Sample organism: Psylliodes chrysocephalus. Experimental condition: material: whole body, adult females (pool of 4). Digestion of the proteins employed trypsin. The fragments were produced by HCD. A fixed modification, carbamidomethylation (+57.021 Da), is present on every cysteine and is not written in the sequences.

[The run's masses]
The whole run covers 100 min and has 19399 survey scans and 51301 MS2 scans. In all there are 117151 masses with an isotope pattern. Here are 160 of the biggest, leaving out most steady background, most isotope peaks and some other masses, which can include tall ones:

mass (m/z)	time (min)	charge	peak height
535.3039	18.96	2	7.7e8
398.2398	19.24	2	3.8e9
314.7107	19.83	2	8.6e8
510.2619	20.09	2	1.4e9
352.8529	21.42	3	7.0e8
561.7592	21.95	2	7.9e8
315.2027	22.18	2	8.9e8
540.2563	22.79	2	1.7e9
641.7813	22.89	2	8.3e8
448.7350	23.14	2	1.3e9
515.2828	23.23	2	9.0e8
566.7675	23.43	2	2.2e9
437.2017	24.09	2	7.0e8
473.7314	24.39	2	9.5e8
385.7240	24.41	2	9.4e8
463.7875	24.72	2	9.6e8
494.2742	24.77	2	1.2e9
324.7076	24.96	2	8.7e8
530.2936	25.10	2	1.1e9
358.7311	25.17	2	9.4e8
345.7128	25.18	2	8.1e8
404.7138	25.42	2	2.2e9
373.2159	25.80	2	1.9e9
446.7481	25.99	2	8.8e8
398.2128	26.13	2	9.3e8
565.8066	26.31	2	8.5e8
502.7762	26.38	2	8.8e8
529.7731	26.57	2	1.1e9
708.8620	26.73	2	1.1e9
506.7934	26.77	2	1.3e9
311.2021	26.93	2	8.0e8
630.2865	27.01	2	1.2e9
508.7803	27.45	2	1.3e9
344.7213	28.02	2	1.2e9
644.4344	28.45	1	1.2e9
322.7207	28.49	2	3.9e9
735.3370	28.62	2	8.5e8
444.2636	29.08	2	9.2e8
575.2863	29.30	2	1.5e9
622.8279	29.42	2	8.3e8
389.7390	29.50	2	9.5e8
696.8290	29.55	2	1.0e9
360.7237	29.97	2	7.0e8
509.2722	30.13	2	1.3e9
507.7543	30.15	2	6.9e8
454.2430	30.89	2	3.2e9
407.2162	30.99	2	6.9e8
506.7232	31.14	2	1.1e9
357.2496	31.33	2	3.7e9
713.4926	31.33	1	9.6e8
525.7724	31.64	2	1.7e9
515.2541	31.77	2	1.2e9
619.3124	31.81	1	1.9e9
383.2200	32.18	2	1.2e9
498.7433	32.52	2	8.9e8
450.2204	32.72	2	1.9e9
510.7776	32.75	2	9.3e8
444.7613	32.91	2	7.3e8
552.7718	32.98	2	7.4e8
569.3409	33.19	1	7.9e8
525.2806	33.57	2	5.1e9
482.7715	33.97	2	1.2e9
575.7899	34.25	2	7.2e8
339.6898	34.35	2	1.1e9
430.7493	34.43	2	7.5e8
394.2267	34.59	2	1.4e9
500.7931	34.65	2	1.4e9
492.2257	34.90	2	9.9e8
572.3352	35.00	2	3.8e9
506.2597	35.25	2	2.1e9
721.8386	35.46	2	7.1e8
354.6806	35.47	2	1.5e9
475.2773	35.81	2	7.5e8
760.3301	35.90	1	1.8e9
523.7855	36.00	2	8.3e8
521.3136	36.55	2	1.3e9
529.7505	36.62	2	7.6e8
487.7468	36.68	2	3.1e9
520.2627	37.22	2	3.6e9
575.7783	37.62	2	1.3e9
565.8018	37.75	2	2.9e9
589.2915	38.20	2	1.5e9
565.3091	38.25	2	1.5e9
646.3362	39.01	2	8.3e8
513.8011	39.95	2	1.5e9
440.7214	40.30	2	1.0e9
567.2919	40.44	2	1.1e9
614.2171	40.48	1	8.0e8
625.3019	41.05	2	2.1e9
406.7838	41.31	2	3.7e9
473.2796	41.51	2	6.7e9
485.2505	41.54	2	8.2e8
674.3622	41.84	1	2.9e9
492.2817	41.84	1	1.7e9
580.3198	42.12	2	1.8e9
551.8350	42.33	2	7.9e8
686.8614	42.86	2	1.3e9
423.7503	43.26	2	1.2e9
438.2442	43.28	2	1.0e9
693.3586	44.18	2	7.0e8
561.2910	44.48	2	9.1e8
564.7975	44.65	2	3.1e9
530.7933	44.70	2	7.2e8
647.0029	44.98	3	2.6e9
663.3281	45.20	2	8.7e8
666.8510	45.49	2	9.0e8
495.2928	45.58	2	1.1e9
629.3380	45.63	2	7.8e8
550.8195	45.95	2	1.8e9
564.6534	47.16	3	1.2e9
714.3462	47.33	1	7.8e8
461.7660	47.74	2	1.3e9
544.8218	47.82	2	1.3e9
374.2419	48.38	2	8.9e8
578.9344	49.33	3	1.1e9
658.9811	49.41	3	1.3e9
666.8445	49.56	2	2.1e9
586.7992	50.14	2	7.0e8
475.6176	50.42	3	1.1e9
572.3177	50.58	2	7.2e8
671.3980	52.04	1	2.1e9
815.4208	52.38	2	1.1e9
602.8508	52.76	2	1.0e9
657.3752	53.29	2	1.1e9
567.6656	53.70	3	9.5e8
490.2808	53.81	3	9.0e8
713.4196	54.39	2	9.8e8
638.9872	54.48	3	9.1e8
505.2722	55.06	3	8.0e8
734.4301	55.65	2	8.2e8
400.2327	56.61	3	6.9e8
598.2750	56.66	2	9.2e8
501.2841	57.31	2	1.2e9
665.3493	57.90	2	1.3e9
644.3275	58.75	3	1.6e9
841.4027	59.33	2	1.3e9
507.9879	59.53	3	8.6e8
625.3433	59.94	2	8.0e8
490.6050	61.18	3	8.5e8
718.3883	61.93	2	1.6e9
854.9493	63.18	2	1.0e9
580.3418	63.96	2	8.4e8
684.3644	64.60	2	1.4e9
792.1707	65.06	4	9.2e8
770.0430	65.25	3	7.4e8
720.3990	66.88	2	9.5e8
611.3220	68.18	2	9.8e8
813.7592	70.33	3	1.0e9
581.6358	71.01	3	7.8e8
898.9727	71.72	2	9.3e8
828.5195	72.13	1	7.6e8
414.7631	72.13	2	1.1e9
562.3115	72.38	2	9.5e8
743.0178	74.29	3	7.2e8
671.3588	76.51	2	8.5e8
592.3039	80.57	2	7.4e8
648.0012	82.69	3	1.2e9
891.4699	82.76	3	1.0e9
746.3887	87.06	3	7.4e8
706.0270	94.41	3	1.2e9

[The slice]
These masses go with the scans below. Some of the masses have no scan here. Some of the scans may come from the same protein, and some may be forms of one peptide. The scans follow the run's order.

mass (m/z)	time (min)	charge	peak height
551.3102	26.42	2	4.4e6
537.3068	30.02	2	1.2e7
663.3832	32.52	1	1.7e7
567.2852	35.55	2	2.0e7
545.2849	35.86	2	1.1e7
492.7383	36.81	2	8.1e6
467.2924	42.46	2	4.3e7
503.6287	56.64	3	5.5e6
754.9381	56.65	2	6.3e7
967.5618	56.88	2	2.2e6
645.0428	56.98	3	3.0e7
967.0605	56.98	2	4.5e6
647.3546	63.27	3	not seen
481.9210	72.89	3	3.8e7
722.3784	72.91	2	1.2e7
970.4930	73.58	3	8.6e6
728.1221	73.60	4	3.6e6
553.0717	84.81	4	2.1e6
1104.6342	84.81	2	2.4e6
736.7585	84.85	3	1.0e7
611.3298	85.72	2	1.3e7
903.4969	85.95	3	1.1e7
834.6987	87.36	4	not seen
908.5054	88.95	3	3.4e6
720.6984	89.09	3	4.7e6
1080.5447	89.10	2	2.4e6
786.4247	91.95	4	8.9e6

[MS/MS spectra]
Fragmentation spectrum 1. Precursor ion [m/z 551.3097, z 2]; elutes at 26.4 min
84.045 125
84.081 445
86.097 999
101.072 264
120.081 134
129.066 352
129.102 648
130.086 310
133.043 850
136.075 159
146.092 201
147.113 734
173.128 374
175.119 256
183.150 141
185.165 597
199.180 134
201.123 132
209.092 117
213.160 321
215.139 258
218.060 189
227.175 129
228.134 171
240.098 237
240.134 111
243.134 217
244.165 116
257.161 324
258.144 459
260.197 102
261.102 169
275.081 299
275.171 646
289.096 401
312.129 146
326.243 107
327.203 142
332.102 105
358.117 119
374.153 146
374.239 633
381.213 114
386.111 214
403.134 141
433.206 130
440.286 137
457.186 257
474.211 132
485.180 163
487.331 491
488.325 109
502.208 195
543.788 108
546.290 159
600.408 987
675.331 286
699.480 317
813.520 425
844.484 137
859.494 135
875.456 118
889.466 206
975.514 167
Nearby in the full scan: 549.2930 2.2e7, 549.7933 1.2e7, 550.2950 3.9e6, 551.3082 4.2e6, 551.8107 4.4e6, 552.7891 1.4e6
Ranked matches:
- AGCNVLLVQK [99%]
Fragment annotation:
86.097 Imm-L/I
600.408 y(5)+
133.043 Imm-C(cam)
147.113 y(1)+
129.102 y(1)-H2O+
275.171 y(2)+
374.239 y(3)+
185.165 int VL-CO
258.144 y(2)-NH3+
84.081 Imm-K-NH3
813.520 y(7)+
289.096 b(3)+
129.066 b(2)+
257.161 y(2)-H2O+
213.160 int VL
699.480 y(6)+
130.086 y(1)-NH3+
275.081 int CN
101.072 a(2)+
386.111 b(4)-NH3+
502.208 b(5)+
218.060 int GC
228.134 int VQ
261.102 a(3)+
485.180 b(5)-NH3+
327.203 int NVL
440.286 int NVLL
199.180 int LL-CO
474.211 a(5)+
227.175 int LL
84.045 Imm-Q-NH3
326.243 int VLL
332.102 int GCN

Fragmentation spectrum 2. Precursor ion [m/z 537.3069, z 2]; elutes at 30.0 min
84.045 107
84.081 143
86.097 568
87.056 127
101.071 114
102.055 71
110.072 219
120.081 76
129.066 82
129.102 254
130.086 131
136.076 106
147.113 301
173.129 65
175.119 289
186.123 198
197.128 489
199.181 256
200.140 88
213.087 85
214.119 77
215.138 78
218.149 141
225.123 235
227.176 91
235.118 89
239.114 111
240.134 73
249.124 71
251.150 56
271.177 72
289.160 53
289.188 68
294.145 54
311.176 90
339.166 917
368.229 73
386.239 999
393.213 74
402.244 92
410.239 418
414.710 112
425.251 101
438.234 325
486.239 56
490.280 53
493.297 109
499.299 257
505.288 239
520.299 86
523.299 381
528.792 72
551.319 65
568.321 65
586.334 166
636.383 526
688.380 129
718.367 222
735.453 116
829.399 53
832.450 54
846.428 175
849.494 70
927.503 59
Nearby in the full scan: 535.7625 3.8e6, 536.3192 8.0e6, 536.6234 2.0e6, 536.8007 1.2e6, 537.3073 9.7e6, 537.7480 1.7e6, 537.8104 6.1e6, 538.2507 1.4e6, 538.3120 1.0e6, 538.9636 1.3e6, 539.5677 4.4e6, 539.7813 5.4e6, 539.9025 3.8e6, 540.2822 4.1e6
Ranked matches:
- [Gln->pyro-Glu]-QINVIHPAAK [99%]
Fragment annotation:
386.239 y(4)+
339.166 b(3)+
86.097 Imm-L/I
636.383 y(6)+
197.128 a(2)+
410.239 a(4)+
523.299 y(5)+
438.234 b(4)+
147.113 y(1)+
129.102 y(1)-H2O+
225.123 b(2)+
110.072 Imm-H
186.123 int NV-CO
84.081 Imm-K-NH3
218.149 y(2)+
130.086 y(1)-NH3+
688.380 b(6)+
87.056 Imm-N
735.453 y(7)+
101.071 Imm-Q
84.045 a(1)+
425.251 y(8)++
235.118 int HP
200.140 y(2)-H2O+
214.119 int NV
240.134 int PAA
368.229 y(7)++
271.177 y(3)-H2O+
528.792 precursor-NH3++
849.494 y(8)+
289.188 y(3)+
551.319 b(5)+
927.503 b(9)+
251.150 int IH

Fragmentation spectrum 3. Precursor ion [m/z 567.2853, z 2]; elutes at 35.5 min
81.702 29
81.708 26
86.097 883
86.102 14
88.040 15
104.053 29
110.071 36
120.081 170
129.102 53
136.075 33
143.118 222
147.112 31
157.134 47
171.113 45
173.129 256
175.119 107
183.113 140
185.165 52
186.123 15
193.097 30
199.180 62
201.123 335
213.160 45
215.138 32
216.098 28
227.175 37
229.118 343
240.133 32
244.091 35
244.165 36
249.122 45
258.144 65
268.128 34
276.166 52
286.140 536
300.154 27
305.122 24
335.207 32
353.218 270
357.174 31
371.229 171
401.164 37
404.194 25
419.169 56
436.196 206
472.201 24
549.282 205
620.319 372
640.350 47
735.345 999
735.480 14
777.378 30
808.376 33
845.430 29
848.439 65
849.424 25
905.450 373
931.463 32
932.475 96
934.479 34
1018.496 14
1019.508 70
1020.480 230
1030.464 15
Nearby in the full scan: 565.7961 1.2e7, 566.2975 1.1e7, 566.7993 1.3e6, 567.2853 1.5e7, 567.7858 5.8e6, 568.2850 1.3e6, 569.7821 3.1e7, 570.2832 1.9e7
Ranked matches:
- LDGIDAICTR [99%]
Fragment annotation:
735.345 y(6)+
86.097 Imm-L/I
286.140 b(3)+
905.450 y(8)+
620.319 y(5)+
229.118 b(2)+
201.123 a(2)+
1020.480 y(9)+
143.118 int GI-CO
436.196 y(3)+
549.282 y(4)+
175.119 y(1)+
258.144 a(3)+
419.169 y(3)-NH3+
276.166 y(2)+
171.113 int GI
401.164 int DGID
268.128 b(3)-H2O+
357.174 int GIDA
300.154 int IDA
88.040 Imm-D

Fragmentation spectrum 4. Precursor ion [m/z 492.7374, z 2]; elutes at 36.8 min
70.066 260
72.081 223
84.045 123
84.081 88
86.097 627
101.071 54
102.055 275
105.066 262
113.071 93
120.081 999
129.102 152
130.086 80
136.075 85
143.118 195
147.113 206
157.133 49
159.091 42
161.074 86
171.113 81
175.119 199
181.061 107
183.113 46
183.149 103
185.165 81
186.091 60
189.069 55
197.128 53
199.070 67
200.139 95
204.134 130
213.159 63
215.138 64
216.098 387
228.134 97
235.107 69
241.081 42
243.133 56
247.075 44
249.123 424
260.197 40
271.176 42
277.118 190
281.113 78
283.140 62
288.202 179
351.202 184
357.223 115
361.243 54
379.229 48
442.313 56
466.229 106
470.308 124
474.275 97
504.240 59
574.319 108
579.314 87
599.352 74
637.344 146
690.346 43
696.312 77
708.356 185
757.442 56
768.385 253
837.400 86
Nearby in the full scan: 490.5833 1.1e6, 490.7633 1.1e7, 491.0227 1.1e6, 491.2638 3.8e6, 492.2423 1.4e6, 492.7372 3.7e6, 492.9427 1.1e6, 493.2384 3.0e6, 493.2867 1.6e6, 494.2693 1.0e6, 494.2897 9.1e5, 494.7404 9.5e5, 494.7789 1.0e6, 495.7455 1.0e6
Ranked matches:
- FEEIDFGK [99%]
Fragment annotation:
120.081 Imm-F
86.097 Imm-L/I
249.123 a(2)+
102.055 Imm-E
147.113 y(1)+
277.118 b(2)+
708.356 y(6)+
351.202 y(3)+
129.102 y(1)-H2O+
204.134 y(2)+
84.045 Imm-E-H2O
466.229 y(4)+
84.081 Imm-K-NH3
579.314 y(5)+
837.400 y(7)+
130.086 y(1)-NH3+
690.346 y(6)-H2O+

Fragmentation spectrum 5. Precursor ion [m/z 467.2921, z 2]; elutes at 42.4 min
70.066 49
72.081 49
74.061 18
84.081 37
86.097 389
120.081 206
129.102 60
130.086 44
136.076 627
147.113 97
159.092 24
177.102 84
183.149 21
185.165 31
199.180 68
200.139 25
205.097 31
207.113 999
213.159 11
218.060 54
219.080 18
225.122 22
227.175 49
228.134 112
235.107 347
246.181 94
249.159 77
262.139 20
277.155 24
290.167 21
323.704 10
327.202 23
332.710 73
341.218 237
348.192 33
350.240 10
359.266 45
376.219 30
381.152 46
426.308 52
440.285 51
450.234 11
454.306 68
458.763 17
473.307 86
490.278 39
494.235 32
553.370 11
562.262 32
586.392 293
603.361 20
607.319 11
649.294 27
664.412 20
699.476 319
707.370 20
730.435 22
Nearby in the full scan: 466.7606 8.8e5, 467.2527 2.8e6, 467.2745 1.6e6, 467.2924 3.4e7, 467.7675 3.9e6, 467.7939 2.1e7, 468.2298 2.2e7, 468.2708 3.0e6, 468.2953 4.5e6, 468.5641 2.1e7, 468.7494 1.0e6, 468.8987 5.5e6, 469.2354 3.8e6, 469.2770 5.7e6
Ranked matches:
- AYILNIVK [99%]
Fragment annotation:
207.113 a(2)+
136.076 Imm-Y
86.097 Imm-L/I
235.107 b(2)+
699.476 y(6)+
586.392 y(5)+
341.218 int ILN
228.134 int LN
147.113 y(1)+
246.181 y(2)+
473.307 y(4)+
249.159 int YI-CO
199.180 int IL-CO
129.102 y(1)-H2O+
440.285 int LNIV
227.175 int IL
72.081 Imm-V
359.266 y(3)+
130.086 y(1)-NH3+
84.081 Imm-K-NH3
348.192 b(3)+
185.165 int IV-CO
200.139 int LN-CO
277.155 int YI
327.202 int NIV
213.159 int IV
350.240 y(6)++
Probable second peptide in the scan: DQHILFSGGWDK (3+), giving y(2)+ 262.139, b(3)+ 381.152, b(4)+ 494.235, y(5)+ 562.262, b(5)+ 607.319, y(6)+ 649.294

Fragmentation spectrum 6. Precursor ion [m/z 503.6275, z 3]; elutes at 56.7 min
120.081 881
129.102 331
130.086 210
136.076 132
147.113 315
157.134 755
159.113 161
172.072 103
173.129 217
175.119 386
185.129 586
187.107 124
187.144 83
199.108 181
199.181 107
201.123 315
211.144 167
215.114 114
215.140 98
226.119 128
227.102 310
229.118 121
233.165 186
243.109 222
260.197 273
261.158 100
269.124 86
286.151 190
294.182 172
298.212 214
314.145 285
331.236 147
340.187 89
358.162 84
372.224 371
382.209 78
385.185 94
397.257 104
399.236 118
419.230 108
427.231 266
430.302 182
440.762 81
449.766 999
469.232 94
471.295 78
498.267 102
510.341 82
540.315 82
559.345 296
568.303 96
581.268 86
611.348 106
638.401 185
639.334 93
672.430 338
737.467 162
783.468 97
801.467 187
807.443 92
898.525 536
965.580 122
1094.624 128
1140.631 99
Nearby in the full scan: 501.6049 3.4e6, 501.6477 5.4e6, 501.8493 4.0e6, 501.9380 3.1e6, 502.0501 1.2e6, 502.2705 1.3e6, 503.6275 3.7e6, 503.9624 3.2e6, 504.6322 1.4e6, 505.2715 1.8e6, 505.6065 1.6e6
Ranked matches:
- ALIAGGGAPEIEVALK [99%]
Fragment annotation:
449.766 y(8)++
157.134 a(2)+
185.129 b(2)+
898.525 y(8)+
672.430 y(6)+
129.102 y(1)-H2O+
201.123 int EV-CO
147.113 y(1)+
227.102 int PE
559.345 y(5)+
260.197 y(2)+
243.109 int AGGG
298.212 b(3)+
130.086 y(1)-NH3+
801.467 y(7)+
430.302 y(4)+
199.108 int PE-CO
331.236 y(3)+
226.119 int GAP
229.118 int EV
611.348 b(8)+
172.072 int GGG
1140.631 y(12)+
783.468 y(7)-H2O+
469.232 int PEIE
639.334 int PEIEVA
340.187 int PEI
540.315 b(7)+
440.762 y(8)-H2O++
Probable second peptide in the scan: VSDIEDLVQLHLK (3+), giving b(2)+ 187.107, y(3)+ 397.257, y(4)+ 510.341, y(5)+ 638.401, y(6)+ 737.467, y(8)+ 965.580, y(9)+ 1094.624

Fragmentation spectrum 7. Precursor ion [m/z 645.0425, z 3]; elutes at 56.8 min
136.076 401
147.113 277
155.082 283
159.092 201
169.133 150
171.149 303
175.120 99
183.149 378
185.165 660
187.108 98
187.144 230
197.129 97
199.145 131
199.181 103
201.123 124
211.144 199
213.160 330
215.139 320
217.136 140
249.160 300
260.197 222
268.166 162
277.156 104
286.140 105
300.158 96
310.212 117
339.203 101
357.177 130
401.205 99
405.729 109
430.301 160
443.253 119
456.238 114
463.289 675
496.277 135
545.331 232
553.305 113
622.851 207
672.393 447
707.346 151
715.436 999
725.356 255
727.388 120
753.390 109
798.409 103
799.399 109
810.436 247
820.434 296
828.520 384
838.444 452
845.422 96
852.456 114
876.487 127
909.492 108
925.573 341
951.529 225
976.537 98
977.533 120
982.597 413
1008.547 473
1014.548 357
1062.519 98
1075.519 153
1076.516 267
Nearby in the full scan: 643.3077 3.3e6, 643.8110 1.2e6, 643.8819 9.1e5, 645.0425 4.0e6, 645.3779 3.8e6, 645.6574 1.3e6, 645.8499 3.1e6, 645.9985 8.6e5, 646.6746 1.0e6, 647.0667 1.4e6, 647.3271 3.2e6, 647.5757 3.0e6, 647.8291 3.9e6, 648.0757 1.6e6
Ranked matches:
- VVSQHSSLLGPLAVDAVLK [99%]
Fragment annotation:
715.436 y(7)+
463.289 y(9)++
185.165 int VL-CO
1008.547 b(10)+
838.444 b(8)+
982.597 y(10)+
828.520 y(8)+
183.149 int PL-CO
925.573 y(9)+
213.160 int VL
171.149 a(2)+
820.434 b(8)-H2O+
155.082 int GP
147.113 y(1)+
725.356 b(7)+
545.331 y(5)+
951.529 b(9)+
260.197 y(2)+
211.144 int PL
268.166 b(3)-H2O+
430.301 y(4)+
707.346 b(7)-H2O+
496.277 int PLAVD
199.145 b(2)+
357.177 int AVDA
201.123 int SL
553.305 b(11)++
286.140 int AVD
339.203 int GPLA
187.108 int VS

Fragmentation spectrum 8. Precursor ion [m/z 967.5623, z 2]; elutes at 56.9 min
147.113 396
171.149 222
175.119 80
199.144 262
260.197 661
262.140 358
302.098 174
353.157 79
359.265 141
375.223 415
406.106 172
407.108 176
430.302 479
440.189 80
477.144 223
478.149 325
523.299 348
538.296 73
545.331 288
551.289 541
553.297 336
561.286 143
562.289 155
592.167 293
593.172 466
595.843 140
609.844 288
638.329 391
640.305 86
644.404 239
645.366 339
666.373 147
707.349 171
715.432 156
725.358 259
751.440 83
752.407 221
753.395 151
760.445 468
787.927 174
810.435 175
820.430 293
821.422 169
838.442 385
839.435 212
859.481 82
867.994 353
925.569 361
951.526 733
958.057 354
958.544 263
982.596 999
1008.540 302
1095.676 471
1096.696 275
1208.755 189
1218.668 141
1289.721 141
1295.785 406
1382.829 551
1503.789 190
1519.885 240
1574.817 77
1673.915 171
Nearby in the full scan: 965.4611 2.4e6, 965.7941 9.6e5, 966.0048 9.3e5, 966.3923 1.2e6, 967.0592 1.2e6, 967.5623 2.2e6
Ranked matches:
- VVSQHSSLLGPLAVDAVLK with an M+1 precursor [99%]
Fragment annotation:
982.596 y(10)+
951.526 b(9)+
260.197 y(2)+
1382.829 y(14)+
551.289 b(5)+
430.302 y(4)+
1095.676 y(11)+
760.445 y(15)++
1295.785 y(13)+
147.113 y(1)+
638.329 b(6)+
838.442 b(8)+
925.569 y(9)+
958.057 precursor-H2O++
867.994 y(17)++
523.299 a(5)+
645.366 b(13)++
553.297 b(11)++
1008.540 b(10)+
820.430 b(8)-H2O+
609.844 b(12)++
545.331 y(5)+
958.544 precursor-NH3++
199.144 b(2)+
725.358 b(7)+
1519.885 y(15)+
644.404 y(6)+
171.149 a(2)+
752.407 b(15)++
1503.789 b(15)+
1208.755 y(12)+
787.927 b(16)++
707.349 b(7)-H2O+
1673.915 b(17)+
821.422 b(8)-NH3+
715.432 y(7)+
1218.668 b(12)+
1289.721 b(13)+
359.265 y(3)+
751.440 y(15)-H2O++
859.481 y(17)-NH3++
440.189 int SQHS
353.157 int SQH

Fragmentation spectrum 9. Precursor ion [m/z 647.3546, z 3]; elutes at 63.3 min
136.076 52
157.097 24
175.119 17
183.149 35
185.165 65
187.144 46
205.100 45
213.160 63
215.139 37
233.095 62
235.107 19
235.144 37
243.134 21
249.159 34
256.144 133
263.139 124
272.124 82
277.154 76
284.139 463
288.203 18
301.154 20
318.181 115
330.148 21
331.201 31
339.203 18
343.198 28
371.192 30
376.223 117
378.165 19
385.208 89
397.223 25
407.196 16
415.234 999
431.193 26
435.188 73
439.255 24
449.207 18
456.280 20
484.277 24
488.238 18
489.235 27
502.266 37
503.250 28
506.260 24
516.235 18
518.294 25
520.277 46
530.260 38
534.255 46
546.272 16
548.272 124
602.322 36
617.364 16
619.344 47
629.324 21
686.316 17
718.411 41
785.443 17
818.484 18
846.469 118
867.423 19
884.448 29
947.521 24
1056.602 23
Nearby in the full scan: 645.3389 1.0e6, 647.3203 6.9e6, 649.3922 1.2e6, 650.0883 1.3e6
Ranked matches:
- TLAENAGLNPIQTVTELR [90%]
Fragment annotation:
846.469 y(7)+
187.144 a(2)+
718.411 y(6)+
215.139 b(2)+
884.448 b(9)+
518.294 y(4)+
1056.602 y(9)+
867.423 b(9)-NH3+
288.203 y(2)+
175.119 y(1)+
617.364 y(5)+

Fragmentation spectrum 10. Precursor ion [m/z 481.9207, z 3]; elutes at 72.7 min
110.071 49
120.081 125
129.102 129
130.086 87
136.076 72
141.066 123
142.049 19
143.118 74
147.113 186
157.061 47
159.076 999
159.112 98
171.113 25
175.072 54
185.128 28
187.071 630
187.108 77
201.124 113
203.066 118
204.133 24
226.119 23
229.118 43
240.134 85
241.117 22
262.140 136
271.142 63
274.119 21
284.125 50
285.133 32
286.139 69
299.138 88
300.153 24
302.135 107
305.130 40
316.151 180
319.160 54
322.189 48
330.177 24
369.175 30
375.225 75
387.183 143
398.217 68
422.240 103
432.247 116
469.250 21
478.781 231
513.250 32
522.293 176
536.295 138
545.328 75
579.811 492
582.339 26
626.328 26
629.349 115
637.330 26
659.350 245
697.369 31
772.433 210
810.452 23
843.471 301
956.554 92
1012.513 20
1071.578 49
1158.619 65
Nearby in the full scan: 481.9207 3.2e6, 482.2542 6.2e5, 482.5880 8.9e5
Ranked matches:
- DAVSDLALHFLDK [99%]
Fragment annotation:
159.076 a(2)+
187.071 b(2)+
579.811 y(10)++
843.471 y(7)+
659.350 y(5)+
478.781 y(8)++
772.433 y(6)+
147.113 y(1)+
316.151 int SDL
522.293 y(4)+
536.295 y(9)++
262.140 y(2)+
129.102 y(1)-H2O+
120.081 Imm-F
203.066 int SD
629.349 y(11)++
201.124 int DL-CO
302.135 int VSD
422.240 y(7)++
159.112 int VS-CO
956.554 y(8)+
130.086 y(1)-NH3+
187.108 int VS
375.225 y(3)+
143.118 int AV-CO
286.139 b(3)+
398.217 int LHF
1158.619 y(10)+
175.072 int SD-CO
284.125 int VSD-H2O
110.071 Imm-H
1071.578 y(9)+
322.189 int ALH
229.118 int DL
285.133 int HF
185.128 int LA
171.113 int AV
330.177 y(5)++
300.153 int DLA

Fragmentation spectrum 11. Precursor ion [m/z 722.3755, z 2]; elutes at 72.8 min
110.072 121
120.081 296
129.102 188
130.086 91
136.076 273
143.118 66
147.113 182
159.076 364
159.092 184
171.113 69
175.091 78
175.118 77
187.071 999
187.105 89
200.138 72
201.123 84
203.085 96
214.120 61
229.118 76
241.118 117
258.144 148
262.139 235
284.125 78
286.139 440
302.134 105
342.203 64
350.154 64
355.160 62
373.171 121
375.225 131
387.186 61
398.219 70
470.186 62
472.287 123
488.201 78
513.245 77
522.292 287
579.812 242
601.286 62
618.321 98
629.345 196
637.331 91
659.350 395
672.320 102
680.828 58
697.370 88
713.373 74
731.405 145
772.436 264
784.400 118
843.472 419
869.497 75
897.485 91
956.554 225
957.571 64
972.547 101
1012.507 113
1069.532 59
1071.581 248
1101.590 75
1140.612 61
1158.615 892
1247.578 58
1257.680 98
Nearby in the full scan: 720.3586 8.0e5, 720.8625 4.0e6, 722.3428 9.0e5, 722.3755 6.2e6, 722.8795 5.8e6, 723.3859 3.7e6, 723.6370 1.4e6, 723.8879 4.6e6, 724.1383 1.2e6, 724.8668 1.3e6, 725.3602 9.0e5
Same neutral mass as scan 10, in a different charge state and at about the same time. Shared peaks include that scan's y(5)+, y(6)+, y(7)+, y(8)+, y(9)+, y(10)+, y(10)++ and y(11)++.
Ranked matches:
- DAVSDLALHFLDK [99%]
Fragment annotation:
187.071 b(2)+
1158.615 y(10)+
286.139 b(3)+
843.472 y(7)+
659.350 y(5)+
159.076 a(2)+
120.081 Imm-F
522.292 y(4)+
772.436 y(6)+
1071.581 y(9)+
579.812 y(10)++
262.139 y(2)+
956.554 y(8)+
629.345 y(11)++
129.102 y(1)-H2O+
147.113 y(1)+
258.144 a(3)+
375.225 y(3)+
373.171 b(4)+
110.072 Imm-H
302.134 int VSD
672.320 b(7)+
1257.680 y(11)+
130.086 y(1)-NH3+
201.123 int DL-CO
488.201 b(5)+
284.125 int VSD-H2O
513.245 int HFLD
229.118 int DL
713.373 precursor-H2O++
398.219 int LHF
171.113 int AV
143.118 int AV-CO
355.160 b(4)-H2O+
601.286 b(6)+
470.186 b(5)-H2O+
387.186 int SDLA
1140.612 y(10)-H2O+
1069.532 b(10)+

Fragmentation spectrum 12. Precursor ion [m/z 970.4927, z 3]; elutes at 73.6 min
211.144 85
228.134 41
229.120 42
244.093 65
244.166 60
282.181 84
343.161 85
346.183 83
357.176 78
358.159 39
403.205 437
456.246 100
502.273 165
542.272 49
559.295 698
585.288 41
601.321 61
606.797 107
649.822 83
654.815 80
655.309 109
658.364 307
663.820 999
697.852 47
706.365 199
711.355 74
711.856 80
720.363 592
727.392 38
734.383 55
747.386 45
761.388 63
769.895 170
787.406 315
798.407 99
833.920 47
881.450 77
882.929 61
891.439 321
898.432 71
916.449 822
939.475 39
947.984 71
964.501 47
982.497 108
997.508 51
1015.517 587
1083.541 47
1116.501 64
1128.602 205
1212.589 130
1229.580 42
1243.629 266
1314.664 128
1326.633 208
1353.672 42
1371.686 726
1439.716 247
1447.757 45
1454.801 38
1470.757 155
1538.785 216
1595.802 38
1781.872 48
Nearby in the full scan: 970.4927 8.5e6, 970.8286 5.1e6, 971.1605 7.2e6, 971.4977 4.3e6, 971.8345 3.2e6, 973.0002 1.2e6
Ranked matches:
- PIASLDHFTTENLVGADLVEEVGVGGNR [99%]
Fragment annotation:
663.820 b(12)++
916.449 y(9)+
1371.686 y(14)+
559.295 y(6)+
720.363 b(13)++
1015.517 y(10)+
403.205 y(4)+
891.439 b(17)++
787.406 y(8)+
658.364 y(7)+
1243.629 y(12)+
1439.716 b(13)+
1538.785 b(14)+
1326.633 b(12)+
1128.602 y(11)+
769.895 b(14)++
502.273 y(5)+
1470.757 y(15)+
1212.589 b(11)+
1314.664 y(13)+
655.309 b(12)-NH3++
982.497 b(9)+
606.797 b(11)++
456.246 int ENLV
798.407 b(15)++
211.144 b(2)+
343.161 int VGAD
282.181 b(3)+
346.183 y(3)+
654.815 b(12)-H2O++
711.856 b(13)-H2O++ isotope
357.176 int ENL
881.450 b(8)+
711.355 b(13)-H2O++
898.432 y(9)-H2O+
947.984 b(18)++
244.093 int EN
761.388 b(14)-NH3++
882.929 b(17)-NH3++
734.383 b(7)+
997.508 b(19)++
542.272 b(10)++
1781.872 b(17)+
1083.541 b(10)+
833.920 b(16)++
1353.672 y(14)-H2O+
229.120 int LD
228.134 int NL
939.475 b(18)-NH3++
358.159 int VEE
1595.802 b(15)+

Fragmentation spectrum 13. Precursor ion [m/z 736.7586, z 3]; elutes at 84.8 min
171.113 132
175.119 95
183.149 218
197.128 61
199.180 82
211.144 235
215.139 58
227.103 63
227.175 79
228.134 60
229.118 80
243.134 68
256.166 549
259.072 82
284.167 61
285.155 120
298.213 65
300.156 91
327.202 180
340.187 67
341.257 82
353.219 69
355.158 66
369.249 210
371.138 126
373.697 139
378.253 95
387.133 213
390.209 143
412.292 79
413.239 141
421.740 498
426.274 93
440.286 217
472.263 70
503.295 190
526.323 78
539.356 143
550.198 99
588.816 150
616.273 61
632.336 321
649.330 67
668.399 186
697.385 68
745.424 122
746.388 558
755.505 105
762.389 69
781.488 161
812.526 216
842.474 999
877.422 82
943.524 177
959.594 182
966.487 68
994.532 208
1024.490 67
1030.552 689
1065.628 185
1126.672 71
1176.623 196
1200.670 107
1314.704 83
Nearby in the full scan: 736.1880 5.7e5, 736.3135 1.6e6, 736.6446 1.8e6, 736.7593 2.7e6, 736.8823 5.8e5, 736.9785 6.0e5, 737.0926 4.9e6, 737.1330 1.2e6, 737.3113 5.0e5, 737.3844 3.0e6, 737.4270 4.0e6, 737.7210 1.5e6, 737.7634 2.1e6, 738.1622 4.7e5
Ranked matches:
- AALLAVEILNGISTPIEITNR [99%]
Fragment annotation:
842.474 y(7)+
1030.552 y(9)+
256.166 b(3)+
421.740 y(7)++
632.336 y(5)+
211.144 int PI
183.149 int PI-CO
440.286 b(5)+
369.249 b(4)+
503.295 y(4)+
668.399 b(7)+
1065.628 b(11)+
943.524 y(8)+
781.488 b(8)+
539.356 b(6)+
390.209 y(3)+
413.239 int LAVE
171.113 int AV
745.424 y(6)+
285.155 int LNG
1200.670 y(11)+
175.119 y(1)+
300.156 int AVE
1314.704 y(12)+
199.180 int LL-CO
341.257 a(4)+
229.118 int VE
227.175 int LL
412.292 a(5)+
472.263 y(8)++
243.134 int EI
340.187 int PIE
298.213 int ALL
197.128 int IT-H2O
228.134 int LN
215.139 int IT

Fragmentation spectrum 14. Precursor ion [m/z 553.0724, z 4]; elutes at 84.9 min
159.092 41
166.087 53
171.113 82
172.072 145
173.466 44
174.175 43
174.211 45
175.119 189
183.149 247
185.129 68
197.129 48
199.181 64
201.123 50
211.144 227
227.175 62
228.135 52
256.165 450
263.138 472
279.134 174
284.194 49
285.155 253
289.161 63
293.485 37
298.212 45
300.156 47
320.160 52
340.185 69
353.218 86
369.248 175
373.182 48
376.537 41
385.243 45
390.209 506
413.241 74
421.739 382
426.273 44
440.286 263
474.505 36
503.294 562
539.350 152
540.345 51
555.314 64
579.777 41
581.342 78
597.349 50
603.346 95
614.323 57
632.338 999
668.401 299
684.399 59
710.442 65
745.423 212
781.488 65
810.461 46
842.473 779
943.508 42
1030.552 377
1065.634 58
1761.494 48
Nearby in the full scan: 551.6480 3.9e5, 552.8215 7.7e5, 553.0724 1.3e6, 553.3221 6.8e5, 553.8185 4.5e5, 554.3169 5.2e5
Ranked matches:
- AALLAVEILNGISTPIEITNR with an M+1 precursor [98%]
Fragment annotation:
632.338 y(5)+
842.473 y(7)+
503.294 y(4)+
390.209 y(3)+
256.165 b(3)+
421.739 y(7)++
1030.552 y(9)+
668.401 b(7)+
440.286 b(5)+
285.155 int LNG
183.149 int PI-CO
211.144 int PI
745.423 y(6)+
175.119 y(1)+
369.248 b(4)+
539.350 b(6)+
172.072 int NG
171.113 int AV
413.241 int LAVE
340.185 int PIE
185.129 int AL
781.488 b(8)+
199.181 int LL-CO
289.161 y(2)+
227.175 int LL
1065.634 b(11)+
614.323 y(5)-H2O+
228.135 int LN
201.123 int IS
284.194 int LAV
373.182 y(3)-NH3+
300.156 int AVE
298.212 int ALL

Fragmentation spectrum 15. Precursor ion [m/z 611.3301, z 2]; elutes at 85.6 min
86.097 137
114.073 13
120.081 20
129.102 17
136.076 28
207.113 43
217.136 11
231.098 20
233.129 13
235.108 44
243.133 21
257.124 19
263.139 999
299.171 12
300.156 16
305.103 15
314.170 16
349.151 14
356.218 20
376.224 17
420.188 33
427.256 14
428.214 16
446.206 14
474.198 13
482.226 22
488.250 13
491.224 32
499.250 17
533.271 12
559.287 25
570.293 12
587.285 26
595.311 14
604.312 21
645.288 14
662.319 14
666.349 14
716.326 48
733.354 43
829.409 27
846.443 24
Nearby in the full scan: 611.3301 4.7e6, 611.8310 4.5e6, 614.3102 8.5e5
Ranked matches:
- AYANALEIIPF [99%]
Fragment annotation:
263.139 y(2)+
86.097 Imm-L/I
716.326 b(7)-NH3+
235.108 b(2)+
733.354 b(7)+
207.113 a(2)+
420.188 b(4)+
491.224 b(5)+
136.076 Imm-Y
829.409 b(8)-NH3+
587.285 b(6)-NH3+
846.443 b(8)+
243.133 int LE
604.312 b(6)+
356.218 int LEI
120.081 Imm-F
257.124 int ANA
376.224 y(3)+
314.170 int ALE
428.214 int NALE
349.151 int YAN
427.256 int ALEI
474.198 b(5)-NH3+
299.171 int NAL

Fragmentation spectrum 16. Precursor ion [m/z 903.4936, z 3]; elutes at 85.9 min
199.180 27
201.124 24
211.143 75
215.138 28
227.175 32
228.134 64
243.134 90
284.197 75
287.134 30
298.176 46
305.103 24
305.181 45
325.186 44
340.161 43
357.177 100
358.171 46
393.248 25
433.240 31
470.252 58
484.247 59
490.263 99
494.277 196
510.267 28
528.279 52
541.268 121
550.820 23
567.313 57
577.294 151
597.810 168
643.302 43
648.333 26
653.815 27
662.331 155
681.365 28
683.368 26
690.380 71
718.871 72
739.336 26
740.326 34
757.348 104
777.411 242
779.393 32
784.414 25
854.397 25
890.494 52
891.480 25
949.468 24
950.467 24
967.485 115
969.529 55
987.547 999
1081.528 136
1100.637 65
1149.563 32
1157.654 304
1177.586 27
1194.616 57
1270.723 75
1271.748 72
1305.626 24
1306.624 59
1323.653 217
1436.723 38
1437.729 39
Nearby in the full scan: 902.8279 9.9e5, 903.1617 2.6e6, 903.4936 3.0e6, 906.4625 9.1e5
Ranked matches: no peptide assigned

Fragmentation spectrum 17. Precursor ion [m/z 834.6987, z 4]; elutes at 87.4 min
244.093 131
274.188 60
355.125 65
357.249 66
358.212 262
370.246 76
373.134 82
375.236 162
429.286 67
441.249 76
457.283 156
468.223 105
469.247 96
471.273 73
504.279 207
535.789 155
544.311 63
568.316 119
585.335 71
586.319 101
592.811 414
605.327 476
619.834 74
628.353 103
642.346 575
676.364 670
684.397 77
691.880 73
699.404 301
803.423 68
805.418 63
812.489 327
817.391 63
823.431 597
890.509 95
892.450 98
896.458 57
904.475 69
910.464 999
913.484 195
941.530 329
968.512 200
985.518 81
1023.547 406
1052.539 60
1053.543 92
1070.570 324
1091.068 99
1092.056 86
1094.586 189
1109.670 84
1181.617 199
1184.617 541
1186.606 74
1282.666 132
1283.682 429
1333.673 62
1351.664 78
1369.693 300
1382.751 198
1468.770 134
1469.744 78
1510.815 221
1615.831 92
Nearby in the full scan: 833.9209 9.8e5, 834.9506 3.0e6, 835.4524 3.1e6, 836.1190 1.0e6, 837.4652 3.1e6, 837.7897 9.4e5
Ranked matches:
- KGAITDILEENVVQPLFVSTSALSFATETVR [99%]
Fragment annotation:
910.464 y(8)+
676.364 y(6)+
823.431 y(7)+
642.346 b(12)++
1184.617 b(11)+
605.327 y(5)+
1283.682 b(12)+
592.811 b(11)++
1023.547 y(9)+
941.530 b(9)+
812.489 b(8)+
1070.570 b(10)+
699.404 b(7)+
1369.693 y(13)+
358.212 y(3)-NH3+
1510.815 b(14)+
504.279 y(4)+
968.512 y(18)-H2O++
1181.617 y(11)+
1382.751 b(13)+
913.484 y(17)++
1094.586 y(10)+
375.236 y(3)+
457.283 int PLFV
535.789 b(10)++
1468.770 y(14)+
1282.666 y(12)+
244.093 int EN
586.319 b(6)+
892.450 y(8)-H2O+
1053.543 b(10)-NH3+
1615.831 y(15)+
373.134 int EEN
441.249 int NVVQ
370.246 b(4)+
471.273 b(9)++
691.880 b(13)++
904.475 y(17)-H2O++
355.125 int EEN-H2O
544.311 int PLFVS
805.418 y(7)-H2O+
274.188 y(2)+

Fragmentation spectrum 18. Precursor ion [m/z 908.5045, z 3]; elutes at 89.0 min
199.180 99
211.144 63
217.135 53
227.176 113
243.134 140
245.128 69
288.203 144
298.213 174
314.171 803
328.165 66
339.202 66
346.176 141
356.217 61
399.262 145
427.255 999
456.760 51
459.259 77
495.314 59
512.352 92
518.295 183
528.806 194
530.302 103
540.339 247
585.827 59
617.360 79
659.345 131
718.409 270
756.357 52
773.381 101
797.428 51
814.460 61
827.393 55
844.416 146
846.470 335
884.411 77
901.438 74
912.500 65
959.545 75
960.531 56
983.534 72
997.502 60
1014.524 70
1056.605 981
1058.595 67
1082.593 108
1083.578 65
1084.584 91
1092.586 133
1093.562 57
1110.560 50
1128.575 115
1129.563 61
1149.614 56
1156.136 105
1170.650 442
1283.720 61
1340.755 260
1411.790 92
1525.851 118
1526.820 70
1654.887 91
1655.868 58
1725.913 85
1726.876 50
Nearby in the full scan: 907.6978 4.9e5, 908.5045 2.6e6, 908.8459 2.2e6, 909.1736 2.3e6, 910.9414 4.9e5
Against scan 9, the neutral mass is about 783.45 Da heavier. Recurring here: scan 9's y(2)+, y(4)+, y(5)+, y(6)+, y(7)+ and y(9)+.
Ranked matches:
- ALEIIPFTLAENAGLNPIQTVTELR [99%]
Fragment annotation:
427.255 b(4)+
1056.605 y(9)+
314.171 b(3)+
1170.650 y(10)+
846.470 y(7)+
718.409 y(6)+
1340.755 y(12)+
540.339 b(5)+
528.806 y(9)++
518.295 y(4)+
399.262 a(4)+
288.203 y(2)+
346.176 int PFT
243.134 int LE
1092.586 y(20)++
659.345 int PFTLAE
227.176 int II
199.180 int II-CO
1411.790 y(13)+
1654.887 y(15)+
1725.913 y(16)+
617.360 y(5)+
459.259 int IPFT
959.545 y(8)+
245.128 int PF
328.165 int PFT-H2O
339.202 int PIQ
1083.578 y(20)-H2O++
211.144 int IP
356.217 int LEI
585.827 y(10)++
217.135 int PF-CO

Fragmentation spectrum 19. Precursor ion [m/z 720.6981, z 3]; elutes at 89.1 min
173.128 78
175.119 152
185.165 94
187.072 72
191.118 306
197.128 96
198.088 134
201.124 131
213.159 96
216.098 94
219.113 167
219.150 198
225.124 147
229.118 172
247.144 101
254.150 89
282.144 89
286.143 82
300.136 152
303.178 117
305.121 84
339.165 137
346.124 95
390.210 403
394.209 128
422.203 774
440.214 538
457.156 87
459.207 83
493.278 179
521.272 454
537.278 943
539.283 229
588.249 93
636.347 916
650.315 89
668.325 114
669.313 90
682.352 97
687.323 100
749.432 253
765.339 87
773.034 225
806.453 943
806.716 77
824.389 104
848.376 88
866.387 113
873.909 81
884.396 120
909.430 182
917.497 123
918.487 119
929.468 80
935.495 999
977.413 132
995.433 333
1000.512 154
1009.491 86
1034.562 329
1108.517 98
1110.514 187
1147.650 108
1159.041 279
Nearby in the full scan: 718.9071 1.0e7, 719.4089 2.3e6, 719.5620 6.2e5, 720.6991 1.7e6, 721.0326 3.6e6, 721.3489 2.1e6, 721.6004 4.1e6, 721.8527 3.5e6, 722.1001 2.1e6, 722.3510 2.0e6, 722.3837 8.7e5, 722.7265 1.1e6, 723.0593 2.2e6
Ranked matches:
- [Gln->pyro-Glu]-QLGGTVEDTELVEGIVFSQR [99%]
Fragment annotation:
935.495 y(8)+
537.278 y(4)+
806.453 y(7)+
636.347 y(5)+
422.203 b(5)-H2O+
440.214 b(5)+
521.272 b(6)-H2O+
390.210 y(3)+
995.433 b(10)-H2O+
1034.562 y(9)+
749.432 y(6)+
539.283 b(6)+
219.150 int VF-CO
229.118 int VE
175.119 y(1)+
225.124 b(2)+
339.165 b(4)+
198.088 int SQ-H2O
201.124 int TV
884.396 b(9)+
303.178 y(2)+
668.325 b(7)+
866.387 b(9)-H2O+
1147.650 y(10)+
247.144 int VF
1108.517 b(11)-H2O+
197.128 a(2)+
213.159 int LV
346.124 int EDT
185.165 int LV-CO
216.098 int SQ
650.315 b(7)-H2O+
282.144 b(3)+
254.150 a(3)+
765.339 b(8)-H2O+
459.207 int DTEL
173.128 int TV-CO
187.072 int EG

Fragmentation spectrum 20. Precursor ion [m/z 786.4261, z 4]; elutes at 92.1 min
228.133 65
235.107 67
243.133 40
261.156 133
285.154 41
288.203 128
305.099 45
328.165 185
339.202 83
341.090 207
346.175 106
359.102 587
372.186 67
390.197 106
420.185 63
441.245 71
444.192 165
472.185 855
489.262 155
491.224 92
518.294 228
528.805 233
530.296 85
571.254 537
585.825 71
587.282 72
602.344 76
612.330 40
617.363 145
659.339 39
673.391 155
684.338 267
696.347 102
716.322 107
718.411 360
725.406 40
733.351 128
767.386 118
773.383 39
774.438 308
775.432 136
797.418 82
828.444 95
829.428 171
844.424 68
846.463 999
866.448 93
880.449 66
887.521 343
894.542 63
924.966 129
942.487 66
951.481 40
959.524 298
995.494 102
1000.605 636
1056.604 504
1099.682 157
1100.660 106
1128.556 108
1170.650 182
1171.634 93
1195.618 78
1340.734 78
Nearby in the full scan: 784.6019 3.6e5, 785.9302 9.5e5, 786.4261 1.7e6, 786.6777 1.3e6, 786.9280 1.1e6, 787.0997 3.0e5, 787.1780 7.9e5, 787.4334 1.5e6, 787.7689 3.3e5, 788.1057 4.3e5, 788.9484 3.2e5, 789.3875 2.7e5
Relative to scan 18, the neutral mass is about 419.18 Da heavier. Recurring here: scan 18's y(5)+, y(6)+, y(7)+, y(9)+, y(9)++, y(10)+, y(10)++ and y(12)+. Shifted by that mass: that scan's b(3)+ to 733.351 (b(7)+ here), b(5)+ to 959.524 (b(9)+ here).
Ranked matches:
- AYANALEIIPFTLAENAGLNPIQTVTELR [90%]
Fragment annotation:
846.463 y(7)+
1056.604 y(9)+
718.411 y(6)+
959.524 b(9)+
528.805 y(9)++
518.294 y(4)+
328.165 int PFT-H2O
1170.650 y(10)+
829.428 y(7)-NH3+
617.363 y(5)+
288.203 y(2)+
733.351 b(7)+
716.322 b(7)-NH3+
346.175 int PFT
828.444 y(7)-H2O+
491.224 b(5)+
530.296 int PFTLA
339.202 int PIQ
1340.734 y(12)+
587.282 b(6)-NH3+
585.825 y(10)++
235.107 b(2)+
942.487 b(9)-NH3+
420.185 b(4)+
285.154 int GLN
659.339 int PFTLAE

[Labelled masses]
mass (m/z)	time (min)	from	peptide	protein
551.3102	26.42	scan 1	AGCNVLLVQK	T-complex protein 1 subunit delta (A0A9P0GAJ2)
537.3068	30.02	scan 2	[Gln->pyro-Glu]-QINVIHPAAK	T-complex protein 1 subunit delta (A0A9P0GAJ2)
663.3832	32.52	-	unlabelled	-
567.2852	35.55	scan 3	LDGIDAICTR	T-complex protein 1 subunit delta (A0A9P0GAJ2)
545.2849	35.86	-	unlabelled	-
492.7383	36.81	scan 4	FEEIDFGK	C2 domain-containing protein (A0A9P0G3D0)
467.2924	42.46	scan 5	AYILNIVK	T-complex protein 1 subunit delta (A0A9P0GAJ2)
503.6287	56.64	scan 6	ALIAGGGAPEIEVALK	T-complex protein 1 subunit delta (A0A9P0GAJ2)
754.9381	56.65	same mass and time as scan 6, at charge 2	ALIAGGGAPEIEVALK	T-complex protein 1 subunit delta (A0A9P0GAJ2)
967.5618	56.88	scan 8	VVSQHSSLLGPLAVDAVLK with an M+1 precursor	T-complex protein 1 subunit delta (A0A9P0GAJ2)
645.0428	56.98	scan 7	VVSQHSSLLGPLAVDAVLK	T-complex protein 1 subunit delta (A0A9P0GAJ2)
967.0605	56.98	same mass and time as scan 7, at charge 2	VVSQHSSLLGPLAVDAVLK	T-complex protein 1 subunit delta (A0A9P0GAJ2)
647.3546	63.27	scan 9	TLAENAGLNPIQTVTELR	T-complex protein 1 subunit delta (A0A9P0GAJ2)
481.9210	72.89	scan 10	DAVSDLALHFLDK	T-complex protein 1 subunit delta (A0A9P0GAJ2)
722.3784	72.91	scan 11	DAVSDLALHFLDK	T-complex protein 1 subunit delta (A0A9P0GAJ2)
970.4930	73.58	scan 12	PIASLDHFTTENLVGADLVEEVGVGGNR	T-complex protein 1 subunit delta (A0A9P0GAJ2)
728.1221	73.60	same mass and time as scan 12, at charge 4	PIASLDHFTTENLVGADLVEEVGVGGNR	T-complex protein 1 subunit delta (A0A9P0GAJ2)
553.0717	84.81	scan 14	AALLAVEILNGISTPIEITNR with an M+1 precursor	T-complex protein 1 subunit delta (A0A9P0GAJ2)
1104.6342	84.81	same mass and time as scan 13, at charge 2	AALLAVEILNGISTPIEITNR	T-complex protein 1 subunit delta (A0A9P0GAJ2)
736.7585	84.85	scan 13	AALLAVEILNGISTPIEITNR	T-complex protein 1 subunit delta (A0A9P0GAJ2)
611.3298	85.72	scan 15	AYANALEIIPF	T-complex protein 1 subunit delta (A0A9P0GAJ2)
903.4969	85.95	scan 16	unlabelled	-
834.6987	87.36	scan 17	KGAITDILEENVVQPLFVSTSALSFATETVR	T-complex protein 1 subunit delta (A0A9P0GAJ2)
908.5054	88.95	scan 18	ALEIIPFTLAENAGLNPIQTVTELR	T-complex protein 1 subunit delta (A0A9P0GAJ2)
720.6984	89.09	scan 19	[Gln->pyro-Glu]-QLGGTVEDTELVEGIVFSQR	T-complex protein 1 subunit delta (A0A9P0GAJ2)
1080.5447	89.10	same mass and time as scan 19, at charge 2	[Gln->pyro-Glu]-QLGGTVEDTELVEGIVFSQR	T-complex protein 1 subunit delta (A0A9P0GAJ2)
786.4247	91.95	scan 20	AYANALEIIPFTLAENAGLNPIQTVTELR	T-complex protein 1 subunit delta (A0A9P0GAJ2)

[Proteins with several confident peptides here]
- Scans 1, 2, 3, 5, 6, 7, 8, 9, 10, 11, 12, 13, 14, 15, 17, 18, 19 and 20: 15 peptides of T-complex protein 1 subunit delta (PSYICH_LOCUS4729, A0A9P0GAJ2). These scans cover residues 73-82, 133-153, 168-186, 206-225, 275-282, 287-296, 301-313, 338-365, 413-428, 436-474 and 490-520 of its 540 residues.